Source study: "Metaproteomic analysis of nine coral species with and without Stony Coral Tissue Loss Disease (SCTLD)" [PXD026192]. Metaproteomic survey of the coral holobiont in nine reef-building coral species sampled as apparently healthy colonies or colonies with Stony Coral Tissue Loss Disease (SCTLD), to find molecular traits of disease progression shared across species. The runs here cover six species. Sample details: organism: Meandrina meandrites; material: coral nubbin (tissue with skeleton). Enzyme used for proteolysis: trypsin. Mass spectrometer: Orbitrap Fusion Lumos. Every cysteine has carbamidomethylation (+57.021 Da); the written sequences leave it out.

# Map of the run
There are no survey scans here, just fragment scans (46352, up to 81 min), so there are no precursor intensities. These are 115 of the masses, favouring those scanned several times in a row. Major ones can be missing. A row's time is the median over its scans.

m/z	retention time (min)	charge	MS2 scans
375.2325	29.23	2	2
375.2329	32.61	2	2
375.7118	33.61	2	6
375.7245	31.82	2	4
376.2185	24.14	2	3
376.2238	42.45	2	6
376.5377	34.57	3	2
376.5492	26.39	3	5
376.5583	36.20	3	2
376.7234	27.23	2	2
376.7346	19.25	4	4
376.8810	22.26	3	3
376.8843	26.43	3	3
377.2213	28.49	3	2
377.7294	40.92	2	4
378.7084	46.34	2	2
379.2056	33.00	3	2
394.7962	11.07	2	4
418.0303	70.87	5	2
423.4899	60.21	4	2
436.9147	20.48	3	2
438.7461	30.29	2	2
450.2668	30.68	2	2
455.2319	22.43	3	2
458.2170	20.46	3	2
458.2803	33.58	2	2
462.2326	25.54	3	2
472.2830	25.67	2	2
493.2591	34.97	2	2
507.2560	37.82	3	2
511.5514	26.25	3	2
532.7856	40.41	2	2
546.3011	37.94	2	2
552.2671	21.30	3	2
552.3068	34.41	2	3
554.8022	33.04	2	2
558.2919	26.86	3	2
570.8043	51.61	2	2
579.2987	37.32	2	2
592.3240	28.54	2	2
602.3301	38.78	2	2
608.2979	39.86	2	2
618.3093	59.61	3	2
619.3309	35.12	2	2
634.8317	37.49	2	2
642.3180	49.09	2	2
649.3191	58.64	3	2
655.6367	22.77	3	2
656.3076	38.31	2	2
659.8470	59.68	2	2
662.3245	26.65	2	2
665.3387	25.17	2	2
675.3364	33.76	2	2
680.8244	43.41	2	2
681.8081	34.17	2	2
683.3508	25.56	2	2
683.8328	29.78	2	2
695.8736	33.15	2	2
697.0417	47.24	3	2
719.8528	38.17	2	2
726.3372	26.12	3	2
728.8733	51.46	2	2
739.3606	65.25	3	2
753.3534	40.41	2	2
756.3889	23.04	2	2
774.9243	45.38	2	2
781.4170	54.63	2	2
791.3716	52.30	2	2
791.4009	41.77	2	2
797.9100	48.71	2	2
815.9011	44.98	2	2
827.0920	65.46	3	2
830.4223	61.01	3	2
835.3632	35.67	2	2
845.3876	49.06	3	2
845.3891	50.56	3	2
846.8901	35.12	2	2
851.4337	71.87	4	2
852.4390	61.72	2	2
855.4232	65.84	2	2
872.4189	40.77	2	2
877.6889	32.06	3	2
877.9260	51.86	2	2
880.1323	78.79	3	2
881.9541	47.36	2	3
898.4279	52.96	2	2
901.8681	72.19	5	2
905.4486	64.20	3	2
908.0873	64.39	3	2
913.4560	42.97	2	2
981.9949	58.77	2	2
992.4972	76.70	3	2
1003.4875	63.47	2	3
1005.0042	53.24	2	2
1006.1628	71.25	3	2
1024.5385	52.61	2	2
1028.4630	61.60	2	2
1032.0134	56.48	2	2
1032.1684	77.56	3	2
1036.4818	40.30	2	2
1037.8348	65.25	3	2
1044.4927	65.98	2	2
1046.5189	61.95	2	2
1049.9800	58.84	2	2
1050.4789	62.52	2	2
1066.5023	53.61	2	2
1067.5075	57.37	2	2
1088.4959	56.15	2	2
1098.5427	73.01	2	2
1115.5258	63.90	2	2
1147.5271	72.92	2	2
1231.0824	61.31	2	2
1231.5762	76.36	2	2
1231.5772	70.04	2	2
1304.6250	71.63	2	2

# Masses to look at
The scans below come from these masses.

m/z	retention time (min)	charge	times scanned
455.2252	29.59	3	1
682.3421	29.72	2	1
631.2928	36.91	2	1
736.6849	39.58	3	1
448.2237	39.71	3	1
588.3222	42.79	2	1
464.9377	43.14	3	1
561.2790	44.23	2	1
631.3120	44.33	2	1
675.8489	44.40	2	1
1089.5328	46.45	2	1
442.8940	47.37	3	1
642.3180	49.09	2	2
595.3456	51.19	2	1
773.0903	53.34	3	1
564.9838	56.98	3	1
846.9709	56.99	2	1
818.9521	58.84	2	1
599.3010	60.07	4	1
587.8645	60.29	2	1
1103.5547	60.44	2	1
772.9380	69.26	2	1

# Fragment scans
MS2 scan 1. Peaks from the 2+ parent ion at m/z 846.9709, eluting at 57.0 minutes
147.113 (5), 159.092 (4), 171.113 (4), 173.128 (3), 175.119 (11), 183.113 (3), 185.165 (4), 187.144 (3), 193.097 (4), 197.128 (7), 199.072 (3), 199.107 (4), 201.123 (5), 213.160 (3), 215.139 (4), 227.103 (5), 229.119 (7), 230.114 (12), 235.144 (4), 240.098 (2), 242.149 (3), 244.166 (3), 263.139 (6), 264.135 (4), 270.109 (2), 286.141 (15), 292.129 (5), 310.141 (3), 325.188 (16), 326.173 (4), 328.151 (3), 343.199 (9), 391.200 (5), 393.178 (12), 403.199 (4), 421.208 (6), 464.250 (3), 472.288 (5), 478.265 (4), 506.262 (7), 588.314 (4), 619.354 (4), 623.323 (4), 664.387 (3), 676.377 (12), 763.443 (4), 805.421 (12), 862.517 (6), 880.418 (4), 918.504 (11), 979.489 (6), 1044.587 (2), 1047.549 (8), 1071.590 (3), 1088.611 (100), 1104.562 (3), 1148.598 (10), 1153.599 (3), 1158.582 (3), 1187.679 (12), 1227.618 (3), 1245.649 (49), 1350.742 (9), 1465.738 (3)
Likeliest peptide: ITQYVPEVVTFIQR
Chance of being right: 99%
Marked peaks: y1 175.119 | y6 763.443 | y7 862.517 | y9 1088.611 | y10 1187.679 | y11 1350.742 | b2 215.139 | b3 343.199 | b4 506.262 | y9-NH3 1071.590 | b2-H2O 197.128 | b3-H2O 325.188 | b3-NH3 326.173 | a2 187.144 | a4 478.265 | int. VT-CO 173.128 | int. VT-H2O 183.113 | int. PE-CO 199.107 | int. VT 201.123 | int. PE 227.103 | int. EV 229.119 | int. TQ 230.114 | int. YV-CO 235.144 | int. IQ 242.149 | int. YV 263.139 | int. QY-CO 264.135 | int. QY 292.129 | int. QYV 391.200 | int. TQY 393.178

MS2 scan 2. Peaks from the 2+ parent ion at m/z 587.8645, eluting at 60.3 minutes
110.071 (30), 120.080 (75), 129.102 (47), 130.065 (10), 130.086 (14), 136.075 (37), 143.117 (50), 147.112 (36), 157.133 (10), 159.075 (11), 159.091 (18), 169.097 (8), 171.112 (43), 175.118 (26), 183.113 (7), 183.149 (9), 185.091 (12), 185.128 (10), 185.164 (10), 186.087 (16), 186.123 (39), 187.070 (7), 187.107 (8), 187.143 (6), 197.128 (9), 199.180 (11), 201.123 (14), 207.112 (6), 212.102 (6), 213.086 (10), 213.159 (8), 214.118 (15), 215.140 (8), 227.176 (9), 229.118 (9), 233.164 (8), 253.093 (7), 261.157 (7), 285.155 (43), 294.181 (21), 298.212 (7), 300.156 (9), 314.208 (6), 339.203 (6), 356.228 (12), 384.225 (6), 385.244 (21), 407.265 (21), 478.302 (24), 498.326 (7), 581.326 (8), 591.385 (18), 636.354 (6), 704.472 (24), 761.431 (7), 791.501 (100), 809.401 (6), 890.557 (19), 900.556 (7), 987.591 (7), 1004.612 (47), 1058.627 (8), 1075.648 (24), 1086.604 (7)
Likeliest peptide: VANVSLLALFK
Chance of being right: 99%
Marked peaks: y1 147.112 | y2 294.181 | y3 407.265 | y4 478.302 | y5 591.385 | y6 704.472 | y7 791.501 | y9 1004.612 | y10 1075.648 | b2 171.112 | b3 285.155 | b4 384.225 | y1-H2O 129.102 | y1-NH3 130.086 | y9-NH3 987.591 | y10-NH3 1058.627 | a2 143.117 | a4 356.228 | int. LA-CO 157.133 | int. VS-H2O 169.097 | int. SL-H2O 183.113 | int. LA 185.128 | int. AN 186.087 | int. NV-CO 186.123 | int. VS 187.107 | int. LL-CO 199.180 | int. SL 201.123 | int. NV 214.118 | int. LL 227.176 | int. LF-CO 233.164 | int. LF 261.157 | int. LLA 298.212 | int. SLL 314.208 | int. SLLA 385.244 | F immonium 120.080

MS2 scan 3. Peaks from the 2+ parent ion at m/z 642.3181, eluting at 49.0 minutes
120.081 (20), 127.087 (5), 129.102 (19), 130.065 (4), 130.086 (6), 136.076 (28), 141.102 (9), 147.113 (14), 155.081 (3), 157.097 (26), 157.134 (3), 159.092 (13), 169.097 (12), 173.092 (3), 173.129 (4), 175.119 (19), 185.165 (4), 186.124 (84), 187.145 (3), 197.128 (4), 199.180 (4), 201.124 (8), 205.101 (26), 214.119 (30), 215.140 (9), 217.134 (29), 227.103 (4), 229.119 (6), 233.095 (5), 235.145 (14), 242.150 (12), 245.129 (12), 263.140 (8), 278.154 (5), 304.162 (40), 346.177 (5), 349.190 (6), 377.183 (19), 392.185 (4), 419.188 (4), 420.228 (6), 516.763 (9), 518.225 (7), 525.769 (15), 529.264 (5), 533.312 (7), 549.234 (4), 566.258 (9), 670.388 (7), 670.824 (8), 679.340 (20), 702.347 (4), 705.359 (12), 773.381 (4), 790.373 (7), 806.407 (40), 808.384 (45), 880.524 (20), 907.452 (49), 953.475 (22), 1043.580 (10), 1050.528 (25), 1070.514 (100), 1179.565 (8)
Likeliest peptide: NVYVEIFDER
Chance of being right: 99%
Marked peaks: y1 175.119 | y2 304.162 | y3 419.188 | y4 566.258 | y5 679.340 | y6 808.384 | y7 907.452 | y8 1070.514 | b2 214.119 | b3 377.183 | y4-NH3 549.234 | y6-H2O 790.373 | a2 186.124 | a3 349.190 | int. VE-CO 201.124 | int. VE 229.119 | int. VY-CO 235.145 | int. VY 263.140 | F immonium 120.081 | Y immonium 136.076

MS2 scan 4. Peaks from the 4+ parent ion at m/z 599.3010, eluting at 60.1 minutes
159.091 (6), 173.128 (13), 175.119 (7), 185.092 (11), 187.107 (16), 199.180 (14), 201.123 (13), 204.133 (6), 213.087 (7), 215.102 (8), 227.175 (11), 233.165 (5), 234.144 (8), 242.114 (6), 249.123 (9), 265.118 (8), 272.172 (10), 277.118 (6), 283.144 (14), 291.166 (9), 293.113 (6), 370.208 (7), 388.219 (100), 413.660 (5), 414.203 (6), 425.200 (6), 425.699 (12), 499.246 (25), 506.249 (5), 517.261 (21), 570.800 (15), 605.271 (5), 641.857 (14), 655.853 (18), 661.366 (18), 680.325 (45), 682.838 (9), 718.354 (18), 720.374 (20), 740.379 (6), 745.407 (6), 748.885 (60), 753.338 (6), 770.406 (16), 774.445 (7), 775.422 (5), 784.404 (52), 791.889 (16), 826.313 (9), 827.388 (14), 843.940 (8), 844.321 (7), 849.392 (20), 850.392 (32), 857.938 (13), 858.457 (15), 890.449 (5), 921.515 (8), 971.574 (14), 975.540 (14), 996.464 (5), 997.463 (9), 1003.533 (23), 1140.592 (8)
Likeliest peptide: WRYPSLSIHGIEGAFYEPGSK
Chance of being right: 99%
Marked peaks: y2 234.144 | y3 291.166 | y4 388.219 | y5 517.261 | y6 680.325 | y7 827.388 | y7 2+ 414.203 | b3 506.249 | b7 890.449 | b8 1003.533 | b9 1140.592 | b9 2+ 570.800 | b11 2+ 655.853 | b12 2+ 720.374 | b13 2+ 748.885 | b14 2+ 784.404 | b15 2+ 857.938 | y4-H2O 370.208 | y5-H2O 499.246 | a8 975.540 | int. SL-CO 173.128 | int. PS 185.092 | int. SL 201.123 | int. PGS 242.114 | int. YE-CO 265.118 | int. YE 293.113 | W immonium 159.091

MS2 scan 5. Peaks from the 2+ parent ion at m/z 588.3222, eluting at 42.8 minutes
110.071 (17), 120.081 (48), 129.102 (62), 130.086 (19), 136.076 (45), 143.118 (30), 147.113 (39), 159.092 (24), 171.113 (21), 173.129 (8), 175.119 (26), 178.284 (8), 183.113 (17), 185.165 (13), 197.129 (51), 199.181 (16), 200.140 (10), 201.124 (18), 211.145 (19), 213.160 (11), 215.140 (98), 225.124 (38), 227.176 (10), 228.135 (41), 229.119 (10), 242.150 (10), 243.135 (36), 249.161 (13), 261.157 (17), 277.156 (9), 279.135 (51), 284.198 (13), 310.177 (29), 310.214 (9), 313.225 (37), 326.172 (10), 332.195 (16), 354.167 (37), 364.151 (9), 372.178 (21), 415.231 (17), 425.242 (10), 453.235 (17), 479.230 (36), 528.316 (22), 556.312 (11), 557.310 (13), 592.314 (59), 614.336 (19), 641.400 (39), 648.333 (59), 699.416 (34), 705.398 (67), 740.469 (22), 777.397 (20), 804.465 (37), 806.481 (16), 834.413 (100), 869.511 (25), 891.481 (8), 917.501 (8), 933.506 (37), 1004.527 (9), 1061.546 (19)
Likeliest peptide: ELEVLLM[Oxidation]ANK
Chance of being right: 99%
Marked peaks: y1 147.113 | y2 261.157 | y3 332.195 | y4 479.230 | y5 592.314 | y6 705.398 | y7 804.465 | y8 933.506 | b2 243.135 | b3 372.178 | y1-H2O 129.102 | y1-NH3 130.086 | y4-CH4SO 415.231 | y5-CH4SO 528.316 | y6-CH4SO 641.400 | y7-CH4SO 740.469 | y8-CH4SO 869.511 | b2-H2O 225.124 | b3-H2O 354.167 | b4-H2O 453.235 | a2 215.140

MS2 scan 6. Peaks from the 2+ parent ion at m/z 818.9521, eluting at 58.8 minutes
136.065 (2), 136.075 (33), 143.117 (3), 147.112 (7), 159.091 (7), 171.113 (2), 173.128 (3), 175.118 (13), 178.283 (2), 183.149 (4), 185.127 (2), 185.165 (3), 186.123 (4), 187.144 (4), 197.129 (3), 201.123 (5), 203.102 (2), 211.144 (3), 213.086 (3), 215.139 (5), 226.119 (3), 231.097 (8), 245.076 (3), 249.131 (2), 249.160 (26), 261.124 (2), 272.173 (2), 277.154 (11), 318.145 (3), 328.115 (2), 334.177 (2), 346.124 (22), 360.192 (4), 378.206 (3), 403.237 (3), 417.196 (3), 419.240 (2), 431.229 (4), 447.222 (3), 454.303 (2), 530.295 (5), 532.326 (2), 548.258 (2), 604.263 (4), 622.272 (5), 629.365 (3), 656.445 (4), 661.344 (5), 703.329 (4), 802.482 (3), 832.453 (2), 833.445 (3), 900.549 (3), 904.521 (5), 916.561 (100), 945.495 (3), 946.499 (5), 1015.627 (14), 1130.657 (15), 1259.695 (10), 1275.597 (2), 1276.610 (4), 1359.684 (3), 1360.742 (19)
Likeliest peptide: YLTEDVPYGLVVIR
Chance of being right: 99%
Marked peaks: y1 175.118 | y6 656.445 | y8 916.561 | y9 1015.627 | y10 1130.657 | y11 1259.695 | y12 1360.742 | b2 277.154 | b3 378.206 | b5 622.272 | y7-NH3 802.482 | b3-H2O 360.192 | b5-H2O 604.263 | b6-H2O 703.329 | a2 249.160 | int. GL-CO 143.117 | int. GL 171.113 | int. LT-CO 187.144 | int. VP 197.129 | int. TE-CO 203.102 | int. TE-H2O 213.086 | int. LT 215.139 | int. TE 231.097 | int. ED 245.076 | int. PY 261.124 | int. PYG 318.145 | int. TED-H2O 328.115 | int. YGL 334.177 | int. TED 346.124 | int. PYGL 431.229 | int. PYGLV 530.295 | int. PYGLVV 629.365 | Y immonium 136.075

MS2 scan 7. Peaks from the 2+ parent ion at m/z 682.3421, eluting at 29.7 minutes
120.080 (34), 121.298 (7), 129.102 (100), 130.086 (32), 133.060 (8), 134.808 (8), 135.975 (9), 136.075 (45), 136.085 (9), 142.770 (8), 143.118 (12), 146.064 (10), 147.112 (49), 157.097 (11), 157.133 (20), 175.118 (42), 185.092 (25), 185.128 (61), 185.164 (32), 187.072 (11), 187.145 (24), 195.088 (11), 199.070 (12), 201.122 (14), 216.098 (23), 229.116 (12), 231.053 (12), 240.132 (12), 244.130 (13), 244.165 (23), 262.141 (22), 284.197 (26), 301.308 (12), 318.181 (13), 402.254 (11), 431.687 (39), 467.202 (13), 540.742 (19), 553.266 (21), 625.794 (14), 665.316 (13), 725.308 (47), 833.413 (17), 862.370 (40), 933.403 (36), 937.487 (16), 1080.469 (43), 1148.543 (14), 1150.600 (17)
Likeliest peptide: IAVFAHGDYQDK
Chance of being right: 90%
Marked peaks: y1 147.112 | y2 262.141 | y4 553.266 | y6 725.308 | y7 862.370 | y7 2+ 431.687 | y8 933.403 | y8 2+ 467.202 | y9 1080.469 | y9 2+ 540.742 | y11 2+ 625.794 | b2 185.128 | b3 284.197 | y1-H2O 129.102 | y1-NH3 130.086 | y2-H2O 244.130 | a2 157.133 | int. HG 195.088 | int. AVF 318.181 | F immonium 120.080 | Y immonium 136.075

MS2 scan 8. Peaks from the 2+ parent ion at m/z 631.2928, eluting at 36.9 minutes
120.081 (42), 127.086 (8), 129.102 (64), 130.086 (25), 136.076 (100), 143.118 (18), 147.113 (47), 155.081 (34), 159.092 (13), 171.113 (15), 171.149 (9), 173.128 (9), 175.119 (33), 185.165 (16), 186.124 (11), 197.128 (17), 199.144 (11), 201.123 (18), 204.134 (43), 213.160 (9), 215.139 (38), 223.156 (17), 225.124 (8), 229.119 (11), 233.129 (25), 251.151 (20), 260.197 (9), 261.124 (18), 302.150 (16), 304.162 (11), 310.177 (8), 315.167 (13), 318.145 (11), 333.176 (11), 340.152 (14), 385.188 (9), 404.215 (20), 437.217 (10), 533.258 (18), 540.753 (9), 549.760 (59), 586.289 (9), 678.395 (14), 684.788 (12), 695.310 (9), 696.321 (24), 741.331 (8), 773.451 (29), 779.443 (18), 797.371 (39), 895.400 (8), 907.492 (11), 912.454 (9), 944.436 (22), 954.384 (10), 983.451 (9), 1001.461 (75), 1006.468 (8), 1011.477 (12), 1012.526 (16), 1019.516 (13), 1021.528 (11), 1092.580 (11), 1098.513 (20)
Likeliest peptide: YPGFTYEAEGK
Chance of being right: 99%
Marked peaks: y1 147.113 | y2 204.134 | y3 333.176 | y4 404.215 | y5 533.258 | y6 696.321 | y7 797.371 | y8 944.436 | y9 1001.461 | y10 1098.513 | y10 2+ 549.760 | b2 261.124 | b3 318.145 | y1-H2O 129.102 | y1-NH3 130.086 | y2-H2O 186.124 | y3-H2O 315.167 | y6-NH3 2+ 340.152 | y9-H2O 983.451 | y10-H2O 2+ 540.753 | a2 233.129 | int. PG-CO 127.086 | int. PG 155.081 | int. PGF 302.150 | int. PGFTYE 695.310 | F immonium 120.081 | Y immonium 136.076

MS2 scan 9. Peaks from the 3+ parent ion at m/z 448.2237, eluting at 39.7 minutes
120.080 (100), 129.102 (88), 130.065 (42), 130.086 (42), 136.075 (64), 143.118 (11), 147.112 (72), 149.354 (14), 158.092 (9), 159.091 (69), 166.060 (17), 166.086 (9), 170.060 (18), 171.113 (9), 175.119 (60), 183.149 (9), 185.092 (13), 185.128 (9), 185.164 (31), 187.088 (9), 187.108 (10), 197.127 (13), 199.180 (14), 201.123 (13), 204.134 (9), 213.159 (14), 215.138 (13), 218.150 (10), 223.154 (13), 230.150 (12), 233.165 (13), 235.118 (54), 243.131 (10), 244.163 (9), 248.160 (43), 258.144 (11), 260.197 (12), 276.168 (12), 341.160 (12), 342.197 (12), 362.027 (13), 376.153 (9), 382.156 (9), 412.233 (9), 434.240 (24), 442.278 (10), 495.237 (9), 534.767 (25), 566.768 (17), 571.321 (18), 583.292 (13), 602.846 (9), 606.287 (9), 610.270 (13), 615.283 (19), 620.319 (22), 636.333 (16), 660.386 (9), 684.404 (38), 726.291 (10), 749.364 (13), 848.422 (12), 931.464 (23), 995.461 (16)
Likeliest peptide: LPHM[Oxidation]VEWWTK
Chance of being right: 90%
Marked peaks: y1 147.112 | y2 248.160 | y3 434.240 | y4 620.319 | y5 749.364 | y6 848.422 | y7 995.461 | y8 2+ 566.768 | y9 2+ 615.283 | b4 495.237 | y1-H2O 129.102 | y1-NH3 130.086 | y2-H2O 230.150 | y7-CH4SO 931.464 | y8-CH4SO 2+ 534.767 | y9-CH4SO 2+ 583.292 | y9-H2O 2+ 606.287 | a2 183.149 | int. M[Oxidation]VE 376.153 | int. PHM[Oxidation] 382.156 | W immonium 159.091

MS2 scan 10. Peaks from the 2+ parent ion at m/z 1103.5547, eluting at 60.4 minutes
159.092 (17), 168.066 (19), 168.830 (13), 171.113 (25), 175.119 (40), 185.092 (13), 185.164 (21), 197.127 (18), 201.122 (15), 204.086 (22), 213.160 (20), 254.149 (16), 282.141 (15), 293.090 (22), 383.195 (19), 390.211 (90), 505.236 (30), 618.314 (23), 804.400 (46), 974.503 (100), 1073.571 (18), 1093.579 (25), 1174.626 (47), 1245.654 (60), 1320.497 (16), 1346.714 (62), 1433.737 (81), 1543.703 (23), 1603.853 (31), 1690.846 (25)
Likeliest peptide: VATEDSGLSTATVGLWIDAGSR
Chance of being right: 99%
Marked peaks: y1 175.119 | y4 390.211 | y5 505.236 | y6 618.314 | y7 804.400 | y9 974.503 | y10 1073.571 | y11 1174.626 | y12 1245.654 | y13 1346.714 | y14 1433.737 | y16 1603.853 | y17 1690.846 | b2 171.113 | b3-H2O 254.149 | b4-H2O 383.195 | int. LS 201.122 | W immonium 159.092

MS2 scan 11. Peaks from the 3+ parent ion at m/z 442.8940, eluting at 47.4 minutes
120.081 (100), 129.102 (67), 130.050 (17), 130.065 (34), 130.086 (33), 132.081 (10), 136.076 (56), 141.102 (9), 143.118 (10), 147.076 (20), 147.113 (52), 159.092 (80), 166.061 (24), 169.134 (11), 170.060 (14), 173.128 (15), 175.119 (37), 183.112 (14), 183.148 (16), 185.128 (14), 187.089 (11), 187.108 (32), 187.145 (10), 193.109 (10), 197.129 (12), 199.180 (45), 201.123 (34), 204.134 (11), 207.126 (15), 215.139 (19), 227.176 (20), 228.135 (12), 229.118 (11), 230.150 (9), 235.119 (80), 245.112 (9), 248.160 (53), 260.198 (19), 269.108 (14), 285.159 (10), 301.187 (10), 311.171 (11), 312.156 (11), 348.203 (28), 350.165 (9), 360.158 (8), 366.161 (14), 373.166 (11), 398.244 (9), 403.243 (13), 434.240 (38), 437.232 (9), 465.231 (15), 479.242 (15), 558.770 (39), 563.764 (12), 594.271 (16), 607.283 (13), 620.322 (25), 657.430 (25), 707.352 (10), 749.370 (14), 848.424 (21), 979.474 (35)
Compared with scan 9, the neutral mass is about 15.99 Da lighter. Recurring here: that scan's y1, y2, y3, y4, y5 and y6. Moved by the same mass, divided by the ion's charge: that scan's b4 to 479.242, y7 to 979.474, y8 2+ to 558.770, y9 2+ to 607.283.
Likeliest peptide: LPHMVEWWTK
Chance of being right: 99%
Marked peaks: y1 147.113 | y2 248.160 | y3 434.240 | y4 620.322 | y5 749.370 | y6 848.424 | y7 979.474 | y8 2+ 558.770 | y9 2+ 607.283 | b3 348.203 | b4 479.242 | b6 707.352 | y1-H2O 129.102 | y1-NH3 130.086 | y2-H2O 230.150 | a2 183.148 | int. MVE 360.158 | int. PHM 366.161 | int. PHMV 465.231 | int. PHMVE 594.271 | W immonium 159.092

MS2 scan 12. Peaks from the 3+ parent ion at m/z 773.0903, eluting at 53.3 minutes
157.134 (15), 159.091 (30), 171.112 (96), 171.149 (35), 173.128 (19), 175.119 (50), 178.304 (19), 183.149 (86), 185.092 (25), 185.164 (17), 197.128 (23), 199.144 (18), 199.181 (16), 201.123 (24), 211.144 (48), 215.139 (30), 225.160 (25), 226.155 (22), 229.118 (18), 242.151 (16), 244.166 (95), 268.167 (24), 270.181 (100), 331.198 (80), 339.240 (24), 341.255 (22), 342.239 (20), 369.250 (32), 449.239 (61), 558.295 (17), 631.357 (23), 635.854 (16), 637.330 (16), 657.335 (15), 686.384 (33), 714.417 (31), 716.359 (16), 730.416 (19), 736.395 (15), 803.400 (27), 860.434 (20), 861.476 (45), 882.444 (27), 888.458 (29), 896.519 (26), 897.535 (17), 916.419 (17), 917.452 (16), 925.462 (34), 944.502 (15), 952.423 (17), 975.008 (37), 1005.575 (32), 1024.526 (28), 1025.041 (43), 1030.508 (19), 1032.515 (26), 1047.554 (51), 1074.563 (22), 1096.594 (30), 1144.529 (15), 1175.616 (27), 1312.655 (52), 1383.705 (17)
Likeliest peptide: VAVVVSHELAHQWFGNIVSPK
Chance of being right: 99%
Marked peaks: y2 244.166 | y3 331.198 | y7 714.417 | y8 861.476 | y9 1047.554 | y10 1175.616 | y11 1312.655 | y12 1383.705 | y16 2+ 925.462 | y17 2+ 975.008 | y18 2+ 1024.526 | b2 171.112 | b3 270.181 | b4 369.250 | b10 1005.575 | b12 2+ 635.854 | b17 2+ 944.502 | y2-H2O 226.155 | a4 341.255 | int. VV-CO 171.149 | int. SP 185.092 | int. VV 199.144 | W immonium 159.091

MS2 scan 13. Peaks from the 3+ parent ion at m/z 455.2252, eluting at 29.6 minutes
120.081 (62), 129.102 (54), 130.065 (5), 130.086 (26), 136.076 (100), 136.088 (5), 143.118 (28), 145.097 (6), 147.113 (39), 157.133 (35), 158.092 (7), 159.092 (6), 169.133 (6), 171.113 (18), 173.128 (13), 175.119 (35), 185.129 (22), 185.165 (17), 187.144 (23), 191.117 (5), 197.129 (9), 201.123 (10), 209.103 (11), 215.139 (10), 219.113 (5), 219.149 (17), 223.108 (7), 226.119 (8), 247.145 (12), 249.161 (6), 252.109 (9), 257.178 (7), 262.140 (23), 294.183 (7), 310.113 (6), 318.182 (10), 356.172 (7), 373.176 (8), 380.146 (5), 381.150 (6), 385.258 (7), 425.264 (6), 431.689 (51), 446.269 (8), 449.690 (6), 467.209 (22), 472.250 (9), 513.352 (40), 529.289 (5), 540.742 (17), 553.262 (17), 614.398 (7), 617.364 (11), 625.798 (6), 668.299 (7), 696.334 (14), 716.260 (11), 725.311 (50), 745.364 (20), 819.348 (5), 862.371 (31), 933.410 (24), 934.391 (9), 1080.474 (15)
The same neutral mass as scan 7, at another charge and at about the same time. The peaks in common include scan 7's y6, y7, y7 2+, y8, y8 2+, y9, y9 2+ and y11 2+.
Likeliest peptide: IAVFAHGDYQDK
Chance of being right: 99%
Marked peaks: y1 147.113 | y2 262.140 | y4 553.262 | y6 725.311 | y7 862.371 | y7 2+ 431.689 | y8 933.410 | y8 2+ 467.209 | y9 1080.474 | y9 2+ 540.742 | y11 2+ 625.798 | b2 185.129 | y1-H2O 129.102 | y1-NH3 130.086 | y3-NH3 373.176 | a2 157.133 | int. AV-CO 143.118 | int. AV 171.113 | int. FA-CO 191.117 | int. AH 209.103 | int. FA 219.113 | int. VF-CO 219.149 | int. VF 247.145 | int. HGD 310.113 | int. AVF 318.182 | int. FAH 356.172 | int. AHGD 381.150 | F immonium 120.081 | Y immonium 136.076

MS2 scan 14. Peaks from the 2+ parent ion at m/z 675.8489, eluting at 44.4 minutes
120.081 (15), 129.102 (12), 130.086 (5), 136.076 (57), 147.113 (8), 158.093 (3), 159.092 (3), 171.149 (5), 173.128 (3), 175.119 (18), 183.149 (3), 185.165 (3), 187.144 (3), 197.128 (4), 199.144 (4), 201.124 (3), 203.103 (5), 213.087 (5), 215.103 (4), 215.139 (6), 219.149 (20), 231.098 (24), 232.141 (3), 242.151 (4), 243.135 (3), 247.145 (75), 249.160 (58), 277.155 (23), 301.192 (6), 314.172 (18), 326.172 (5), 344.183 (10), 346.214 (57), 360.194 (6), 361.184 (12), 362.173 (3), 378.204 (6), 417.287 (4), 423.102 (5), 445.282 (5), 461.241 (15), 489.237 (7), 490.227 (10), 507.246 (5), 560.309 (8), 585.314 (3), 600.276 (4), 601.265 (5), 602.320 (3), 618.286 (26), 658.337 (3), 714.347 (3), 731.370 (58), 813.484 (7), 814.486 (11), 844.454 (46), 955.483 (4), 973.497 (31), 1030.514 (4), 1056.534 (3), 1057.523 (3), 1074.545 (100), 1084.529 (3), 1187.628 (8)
Likeliest peptide: unknown

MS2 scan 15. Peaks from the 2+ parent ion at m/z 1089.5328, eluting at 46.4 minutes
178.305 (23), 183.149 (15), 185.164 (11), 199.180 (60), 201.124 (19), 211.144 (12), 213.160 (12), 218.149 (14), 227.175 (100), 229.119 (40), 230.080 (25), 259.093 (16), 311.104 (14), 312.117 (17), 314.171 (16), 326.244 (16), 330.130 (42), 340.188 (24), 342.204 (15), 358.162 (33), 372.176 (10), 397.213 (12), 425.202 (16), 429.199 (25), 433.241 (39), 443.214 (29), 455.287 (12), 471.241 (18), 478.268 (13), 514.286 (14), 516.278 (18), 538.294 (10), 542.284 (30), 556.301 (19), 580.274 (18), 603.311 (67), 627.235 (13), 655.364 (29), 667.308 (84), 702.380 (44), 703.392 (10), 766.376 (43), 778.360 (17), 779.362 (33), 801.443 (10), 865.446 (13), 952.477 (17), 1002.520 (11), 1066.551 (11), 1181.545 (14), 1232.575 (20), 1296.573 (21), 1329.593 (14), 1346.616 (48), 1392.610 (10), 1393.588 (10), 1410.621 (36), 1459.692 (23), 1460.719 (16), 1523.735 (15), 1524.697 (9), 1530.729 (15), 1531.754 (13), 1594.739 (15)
Likeliest peptide: LLVEEAINDDNSVVSM[Oxidation]SQAK
Chance of being right: 99%
Marked peaks: y2 218.149 | y4 433.241 | y5 580.274 | y6 667.308 | y7 766.376 | y8 865.446 | y9 952.477 | y11 1181.545 | y12 1296.573 | y13 1410.621 | y15 1594.739 | b2 227.175 | b3 326.244 | b4 455.287 | b6 655.364 | y2-NH3 201.124 | y5-CH4SO 516.278 | y6-CH4SO 603.311 | y7-CH4SO 702.380 | y8-CH4SO 801.443 | y10-CH4SO 1002.520 | y12-CH4SO 1232.575 | y13-CH4SO 1346.616 | y13-H2O 1392.610 | y13-NH3 1393.588 | a2 199.180 | int. EEA-H2O 312.117 | int. EAI 314.171 | int. EEA 330.130 | int. LVE 342.204 | int. VEE 358.162 | int. VEEA 429.199 | int. EEAI 443.214

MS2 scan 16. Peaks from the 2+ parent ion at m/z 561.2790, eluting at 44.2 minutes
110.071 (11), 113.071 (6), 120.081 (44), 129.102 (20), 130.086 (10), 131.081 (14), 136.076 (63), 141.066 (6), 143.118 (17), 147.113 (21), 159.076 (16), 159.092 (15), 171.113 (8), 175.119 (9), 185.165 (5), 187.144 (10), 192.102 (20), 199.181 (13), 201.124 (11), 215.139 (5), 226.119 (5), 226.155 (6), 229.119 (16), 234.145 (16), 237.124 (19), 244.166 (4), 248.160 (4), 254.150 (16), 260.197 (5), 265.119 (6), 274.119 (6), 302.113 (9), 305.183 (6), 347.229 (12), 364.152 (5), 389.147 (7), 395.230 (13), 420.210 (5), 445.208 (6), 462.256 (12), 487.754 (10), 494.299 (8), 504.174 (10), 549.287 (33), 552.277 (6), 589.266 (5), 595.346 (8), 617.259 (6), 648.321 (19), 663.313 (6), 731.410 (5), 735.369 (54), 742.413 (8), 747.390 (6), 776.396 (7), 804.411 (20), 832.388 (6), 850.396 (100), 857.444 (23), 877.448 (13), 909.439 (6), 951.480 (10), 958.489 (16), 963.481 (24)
Likeliest peptide: GTIDWSDLSK
Chance of being right: 99%
Marked peaks: y1 147.113 | y2 234.145 | y3 347.229 | y4 462.256 | y5 549.287 | y6 735.369 | y7 850.396 | y8 963.481 | b2 159.076 | y1-H2O 129.102 | y1-NH3 130.086 | y7-H2O 832.388 | b2-H2O 141.066 | b3-H2O 254.150 | a2 131.081 | a3 244.166 | prec-H2O 2+ 552.277 | int. TI-CO 187.144 | int. LS 201.124 | int. TI 215.139 | int. ID 229.119 | int. WS 274.119 | int. DW 302.113 | int. DWS 389.147 | int. DWSD 504.174 | W immonium 159.092

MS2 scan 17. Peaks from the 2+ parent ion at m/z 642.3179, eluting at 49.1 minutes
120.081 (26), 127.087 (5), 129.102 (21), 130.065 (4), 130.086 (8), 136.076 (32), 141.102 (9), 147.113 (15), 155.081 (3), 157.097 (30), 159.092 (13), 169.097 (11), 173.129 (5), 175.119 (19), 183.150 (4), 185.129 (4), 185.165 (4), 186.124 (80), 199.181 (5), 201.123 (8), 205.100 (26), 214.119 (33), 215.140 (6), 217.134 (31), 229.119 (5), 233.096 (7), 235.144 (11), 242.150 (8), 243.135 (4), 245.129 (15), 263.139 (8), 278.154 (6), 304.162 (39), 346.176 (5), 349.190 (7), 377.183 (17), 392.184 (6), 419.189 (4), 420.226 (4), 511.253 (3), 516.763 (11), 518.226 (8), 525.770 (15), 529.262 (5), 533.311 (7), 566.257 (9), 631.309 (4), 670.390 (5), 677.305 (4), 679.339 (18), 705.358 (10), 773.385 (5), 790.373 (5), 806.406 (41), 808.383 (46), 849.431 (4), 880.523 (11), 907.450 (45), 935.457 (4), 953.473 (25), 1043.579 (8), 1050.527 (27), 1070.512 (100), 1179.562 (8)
Same precursor as scan 3 and at about the same time. Shared peaks include that scan's y1, y2, y3, y4, y5, y6, y7 and y8.
Likeliest peptide: NVYVEIFDER
Chance of being right: 99%
Marked peaks: y1 175.119 | y2 304.162 | y3 419.189 | y4 566.257 | y5 679.339 | y6 808.383 | y7 907.450 | y8 1070.512 | b2 214.119 | b3 377.183 | y6-H2O 790.373 | a2 186.124 | a3 349.190 | int. VE-CO 201.123 | int. EI-CO 215.140 | int. VE 229.119 | int. VY-CO 235.144 | int. EI 243.135 | int. VY 263.139 | int. YVE 392.184 | F immonium 120.081 | Y immonium 136.076

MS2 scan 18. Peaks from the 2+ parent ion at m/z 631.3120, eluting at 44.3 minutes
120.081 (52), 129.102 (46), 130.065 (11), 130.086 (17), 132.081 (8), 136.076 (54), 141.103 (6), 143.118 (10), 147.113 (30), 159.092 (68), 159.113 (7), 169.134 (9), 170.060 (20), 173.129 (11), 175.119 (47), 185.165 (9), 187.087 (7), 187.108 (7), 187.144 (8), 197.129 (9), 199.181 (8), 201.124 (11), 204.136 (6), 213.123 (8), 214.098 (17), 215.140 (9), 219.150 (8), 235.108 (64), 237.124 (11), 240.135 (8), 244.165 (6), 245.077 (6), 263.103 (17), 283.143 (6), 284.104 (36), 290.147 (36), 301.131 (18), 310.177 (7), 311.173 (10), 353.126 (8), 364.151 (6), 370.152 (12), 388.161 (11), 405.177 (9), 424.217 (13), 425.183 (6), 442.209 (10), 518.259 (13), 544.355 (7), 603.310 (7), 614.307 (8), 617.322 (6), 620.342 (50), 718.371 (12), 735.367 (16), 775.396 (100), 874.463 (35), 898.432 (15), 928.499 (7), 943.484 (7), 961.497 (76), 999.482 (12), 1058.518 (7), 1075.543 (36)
Likeliest peptide: WNSVGSLIDDR
Chance of being right: 99%
Marked peaks: y1 175.119 | y2 290.147 | y3 405.177 | y4 518.259 | y6 718.371 | y7 775.396 | y8 874.463 | y9 961.497 | y10 1075.543 | b2 301.131 | b3 388.161 | y9-H2O 943.484 | y10-NH3 1058.518 | b2-NH3 284.104 | b3-H2O 370.152 | int. SV-CO 159.113 | int. SL-CO 173.129 | int. SV 187.108 | int. SL 201.124 | W immonium 159.092

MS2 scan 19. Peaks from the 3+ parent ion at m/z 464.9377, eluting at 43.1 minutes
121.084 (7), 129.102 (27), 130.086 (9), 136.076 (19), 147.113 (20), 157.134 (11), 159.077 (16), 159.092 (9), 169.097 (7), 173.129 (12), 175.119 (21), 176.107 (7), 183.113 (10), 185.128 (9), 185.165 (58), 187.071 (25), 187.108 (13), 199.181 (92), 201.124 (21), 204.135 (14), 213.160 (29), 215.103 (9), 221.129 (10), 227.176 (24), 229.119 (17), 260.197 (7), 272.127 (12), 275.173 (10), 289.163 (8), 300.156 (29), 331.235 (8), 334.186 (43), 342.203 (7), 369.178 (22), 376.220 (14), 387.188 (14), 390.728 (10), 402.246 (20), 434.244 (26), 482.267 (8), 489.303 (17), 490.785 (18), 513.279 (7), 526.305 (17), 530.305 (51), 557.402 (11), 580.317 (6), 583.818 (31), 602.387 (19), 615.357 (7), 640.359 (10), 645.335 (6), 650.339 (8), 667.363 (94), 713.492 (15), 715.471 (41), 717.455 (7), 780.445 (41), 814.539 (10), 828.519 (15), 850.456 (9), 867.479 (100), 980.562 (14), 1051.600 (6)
Likeliest peptide: LLDALSLHQLNR
Chance of being right: 99%
Marked peaks: y1 175.119 | y2 289.163 | y3 402.246 | y4 530.305 | y5 667.363 | y5 2+ 334.186 | y6 780.445 | y6 2+ 390.728 | y7 867.479 | y7 2+ 434.244 | y8 980.562 | y8 2+ 490.785 | y9 1051.600 | y9 2+ 526.305 | y10 2+ 583.818 | y11 2+ 640.359 | b2 227.176 | b3 342.203 | y4-NH3 513.279 | y5-NH3 650.339 | y7-NH3 850.456 | a2 199.181 | int. AL-CO 157.134 | int. DA-CO 159.077 | int. LS-CO 173.129 | int. LS-H2O 183.113 | int. AL 185.128 | int. DA 187.071 | int. LS 201.124 | int. LD 229.119 | int. LDA 300.156 | int. DALS 387.188

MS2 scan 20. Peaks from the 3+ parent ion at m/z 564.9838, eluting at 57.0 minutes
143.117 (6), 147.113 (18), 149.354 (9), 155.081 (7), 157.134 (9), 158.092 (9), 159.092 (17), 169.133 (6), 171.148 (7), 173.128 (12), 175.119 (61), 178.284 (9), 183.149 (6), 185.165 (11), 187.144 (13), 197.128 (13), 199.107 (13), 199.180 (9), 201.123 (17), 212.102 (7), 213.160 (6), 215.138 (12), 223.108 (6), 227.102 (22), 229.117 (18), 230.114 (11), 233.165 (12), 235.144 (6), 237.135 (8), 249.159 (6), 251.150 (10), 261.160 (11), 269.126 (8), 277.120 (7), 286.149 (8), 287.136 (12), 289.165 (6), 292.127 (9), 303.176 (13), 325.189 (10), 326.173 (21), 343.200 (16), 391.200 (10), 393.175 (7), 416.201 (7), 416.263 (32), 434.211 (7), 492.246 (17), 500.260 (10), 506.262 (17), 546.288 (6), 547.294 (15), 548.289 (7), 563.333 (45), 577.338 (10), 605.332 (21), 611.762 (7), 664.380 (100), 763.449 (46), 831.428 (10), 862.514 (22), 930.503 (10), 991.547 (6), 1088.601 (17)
Same neutral mass as scan 1, at another charge and at about the same time. The peaks in common include scan 1's b2, b3, b4, y1, y6, y7 and y9.
Likeliest peptide: ITQYVPEVVTFIQR
Chance of being right: 99%
Marked peaks: y1 175.119 | y2 303.176 | y3 416.263 | y4 563.333 | y5 664.380 | y6 763.449 | y7 862.514 | y8 991.547 | y9 1088.601 | b2 215.138 | b3 343.200 | b4 506.262 | b5 605.332 | b7 831.428 | b8 930.503 | y1-NH3 158.092 | y2-NH3 286.149 | b2-H2O 197.128 | b3-H2O 325.189 | b3-NH3 326.173 | a2 187.144 | a5 577.338 | int. VT-CO 173.128 | int. PE-CO 199.107 | int. VT 201.123 | int. TQ-H2O 212.102 | int. PE 227.102 | int. EV 229.117 | int. TQ 230.114 | int. FI-CO 233.165 | int. FI 261.160 | int. QYV 391.200 | int. TQY 393.175 | int. TQYV 492.246

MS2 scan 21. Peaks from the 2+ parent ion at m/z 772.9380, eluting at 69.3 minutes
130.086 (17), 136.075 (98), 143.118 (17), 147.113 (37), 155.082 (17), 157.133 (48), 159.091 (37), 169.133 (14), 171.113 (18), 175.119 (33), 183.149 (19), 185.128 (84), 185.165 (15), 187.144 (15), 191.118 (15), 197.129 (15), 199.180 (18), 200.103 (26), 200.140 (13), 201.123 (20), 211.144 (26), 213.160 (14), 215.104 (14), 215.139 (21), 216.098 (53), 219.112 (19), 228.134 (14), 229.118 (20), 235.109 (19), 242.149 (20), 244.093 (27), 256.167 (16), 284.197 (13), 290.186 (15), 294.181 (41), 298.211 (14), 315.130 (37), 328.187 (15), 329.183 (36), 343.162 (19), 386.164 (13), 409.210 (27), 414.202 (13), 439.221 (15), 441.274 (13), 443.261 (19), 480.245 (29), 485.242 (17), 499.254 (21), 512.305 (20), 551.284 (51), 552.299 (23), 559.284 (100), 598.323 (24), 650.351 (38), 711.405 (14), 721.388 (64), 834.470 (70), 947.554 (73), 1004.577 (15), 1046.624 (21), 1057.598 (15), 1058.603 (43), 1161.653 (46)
Likeliest peptide: IAAQDVLLAVAADFK
Chance of being right: 99%
Marked peaks: y1 147.113 | y2 294.181 | y3 409.210 | y4 480.245 | y5 551.284 | y6 650.351 | y7 721.388 | y8 834.470 | y9 947.554 | y10 1046.624 | y11 1161.653 | b2 185.128 | b3 256.167 | b5 499.254 | b6 598.323 | b7 711.405 | y1-NH3 130.086 | a2 157.133 | int. AVA 242.149 | int. LAV 284.197 | int. LLA 298.211 | int. AQD 315.130 | int. DVL 328.187 | int. QDV 343.162 | int. AQDV 414.202 | int. DVLL 441.274

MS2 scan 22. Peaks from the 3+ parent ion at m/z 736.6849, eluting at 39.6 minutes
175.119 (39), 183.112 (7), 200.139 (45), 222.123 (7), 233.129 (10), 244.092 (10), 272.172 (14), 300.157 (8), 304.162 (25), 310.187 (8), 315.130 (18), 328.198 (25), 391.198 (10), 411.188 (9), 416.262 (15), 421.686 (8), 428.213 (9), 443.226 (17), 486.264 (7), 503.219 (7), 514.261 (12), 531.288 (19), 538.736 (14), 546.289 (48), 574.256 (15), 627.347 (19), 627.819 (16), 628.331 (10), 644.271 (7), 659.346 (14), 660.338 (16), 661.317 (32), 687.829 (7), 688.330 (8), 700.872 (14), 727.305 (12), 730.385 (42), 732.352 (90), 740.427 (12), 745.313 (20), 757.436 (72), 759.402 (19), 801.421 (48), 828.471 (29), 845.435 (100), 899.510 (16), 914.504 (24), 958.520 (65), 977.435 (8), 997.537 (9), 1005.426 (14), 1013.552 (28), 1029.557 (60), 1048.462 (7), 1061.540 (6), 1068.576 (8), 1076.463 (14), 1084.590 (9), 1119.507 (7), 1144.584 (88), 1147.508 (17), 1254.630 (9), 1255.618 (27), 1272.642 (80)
Likeliest peptide: ADRDEASPYAAM[Oxidation]LAAQDVAAR
Chance of being right: 99%
Marked peaks: y1 175.119 | y4 416.262 | y5 531.288 | y6 659.346 | y7 730.385 | y8 801.421 | y9 914.504 | y10 1061.540 | b7 745.313 | b8 2+ 421.686 | b9 1005.426 | b9 2+ 503.219 | b10 1076.463 | b10 2+ 538.736 | b11 1147.508 | b11 2+ 574.256 | y5-NH3 514.261 | y10-CH4SO 997.537 | y11-CH4SO 1068.576 | b7-H2O 727.305 | a9 977.435 | a10 1048.462 | a11 1119.507 | int. AQD 315.130

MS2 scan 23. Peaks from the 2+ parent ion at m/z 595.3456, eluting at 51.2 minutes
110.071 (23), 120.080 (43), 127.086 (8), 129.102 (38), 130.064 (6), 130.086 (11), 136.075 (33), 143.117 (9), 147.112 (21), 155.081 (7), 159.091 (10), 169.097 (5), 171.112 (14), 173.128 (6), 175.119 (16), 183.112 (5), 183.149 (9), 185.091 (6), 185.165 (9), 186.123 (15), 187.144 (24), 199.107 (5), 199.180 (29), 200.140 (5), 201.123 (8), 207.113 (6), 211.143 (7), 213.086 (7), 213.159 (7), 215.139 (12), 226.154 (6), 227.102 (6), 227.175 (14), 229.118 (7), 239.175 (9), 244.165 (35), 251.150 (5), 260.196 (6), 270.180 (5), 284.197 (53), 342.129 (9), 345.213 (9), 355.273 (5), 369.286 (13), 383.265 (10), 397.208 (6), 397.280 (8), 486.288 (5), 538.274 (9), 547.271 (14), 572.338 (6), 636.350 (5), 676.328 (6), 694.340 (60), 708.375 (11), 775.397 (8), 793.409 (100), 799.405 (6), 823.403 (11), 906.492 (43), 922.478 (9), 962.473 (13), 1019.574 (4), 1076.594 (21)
Likeliest peptide: LGLLVFSDTPK
Chance of being right: 99%
Marked peaks: y1 147.112 | y2 244.165 | y3 345.213 | y5 547.271 | y6 694.340 | y7 793.409 | y7 2+ 397.208 | y8 906.492 | y9 1019.574 | y10 1076.594 | b2 171.112 | b3 284.197 | b4 397.280 | y1-H2O 129.102 | y1-NH3 130.086 | y2-H2O 226.154 | y6-H2O 676.328 | y7-H2O 775.397 | a2 143.117 | a4 369.286 | int. LV-CO 185.165 | int. TP 199.107 | int. LL-CO 199.180 | int. LV 213.159 | int. LL 227.175 | int. GLLV 383.265 | F immonium 120.080

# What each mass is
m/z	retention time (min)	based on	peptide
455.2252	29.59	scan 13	IAVFAHGDYQDK
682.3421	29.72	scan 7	IAVFAHGDYQDK
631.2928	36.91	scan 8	YPGFTYEAEGK
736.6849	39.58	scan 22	ADRDEASPYAAM[Oxidation]LAAQDVAAR
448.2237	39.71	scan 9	LPHM[Oxidation]VEWWTK
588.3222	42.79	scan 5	ELEVLLM[Oxidation]ANK
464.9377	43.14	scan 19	LLDALSLHQLNR
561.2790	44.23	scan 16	GTIDWSDLSK
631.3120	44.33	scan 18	WNSVGSLIDDR
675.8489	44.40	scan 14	unassigned
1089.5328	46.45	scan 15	LLVEEAINDDNSVVSM[Oxidation]SQAK
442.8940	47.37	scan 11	LPHMVEWWTK
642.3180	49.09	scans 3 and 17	NVYVEIFDER
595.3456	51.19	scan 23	LGLLVFSDTPK
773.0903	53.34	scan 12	VAVVVSHELAHQWFGNIVSPK
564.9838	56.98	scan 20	ITQYVPEVVTFIQR
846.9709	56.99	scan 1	ITQYVPEVVTFIQR
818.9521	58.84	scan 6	YLTEDVPYGLVVIR
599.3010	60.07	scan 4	WRYPSLSIHGIEGAFYEPGSK
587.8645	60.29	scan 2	VANVSLLALFK
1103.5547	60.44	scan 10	VATEDSGLSTATVGLWIDAGSR
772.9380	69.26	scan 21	IAAQDVLLAVAADFK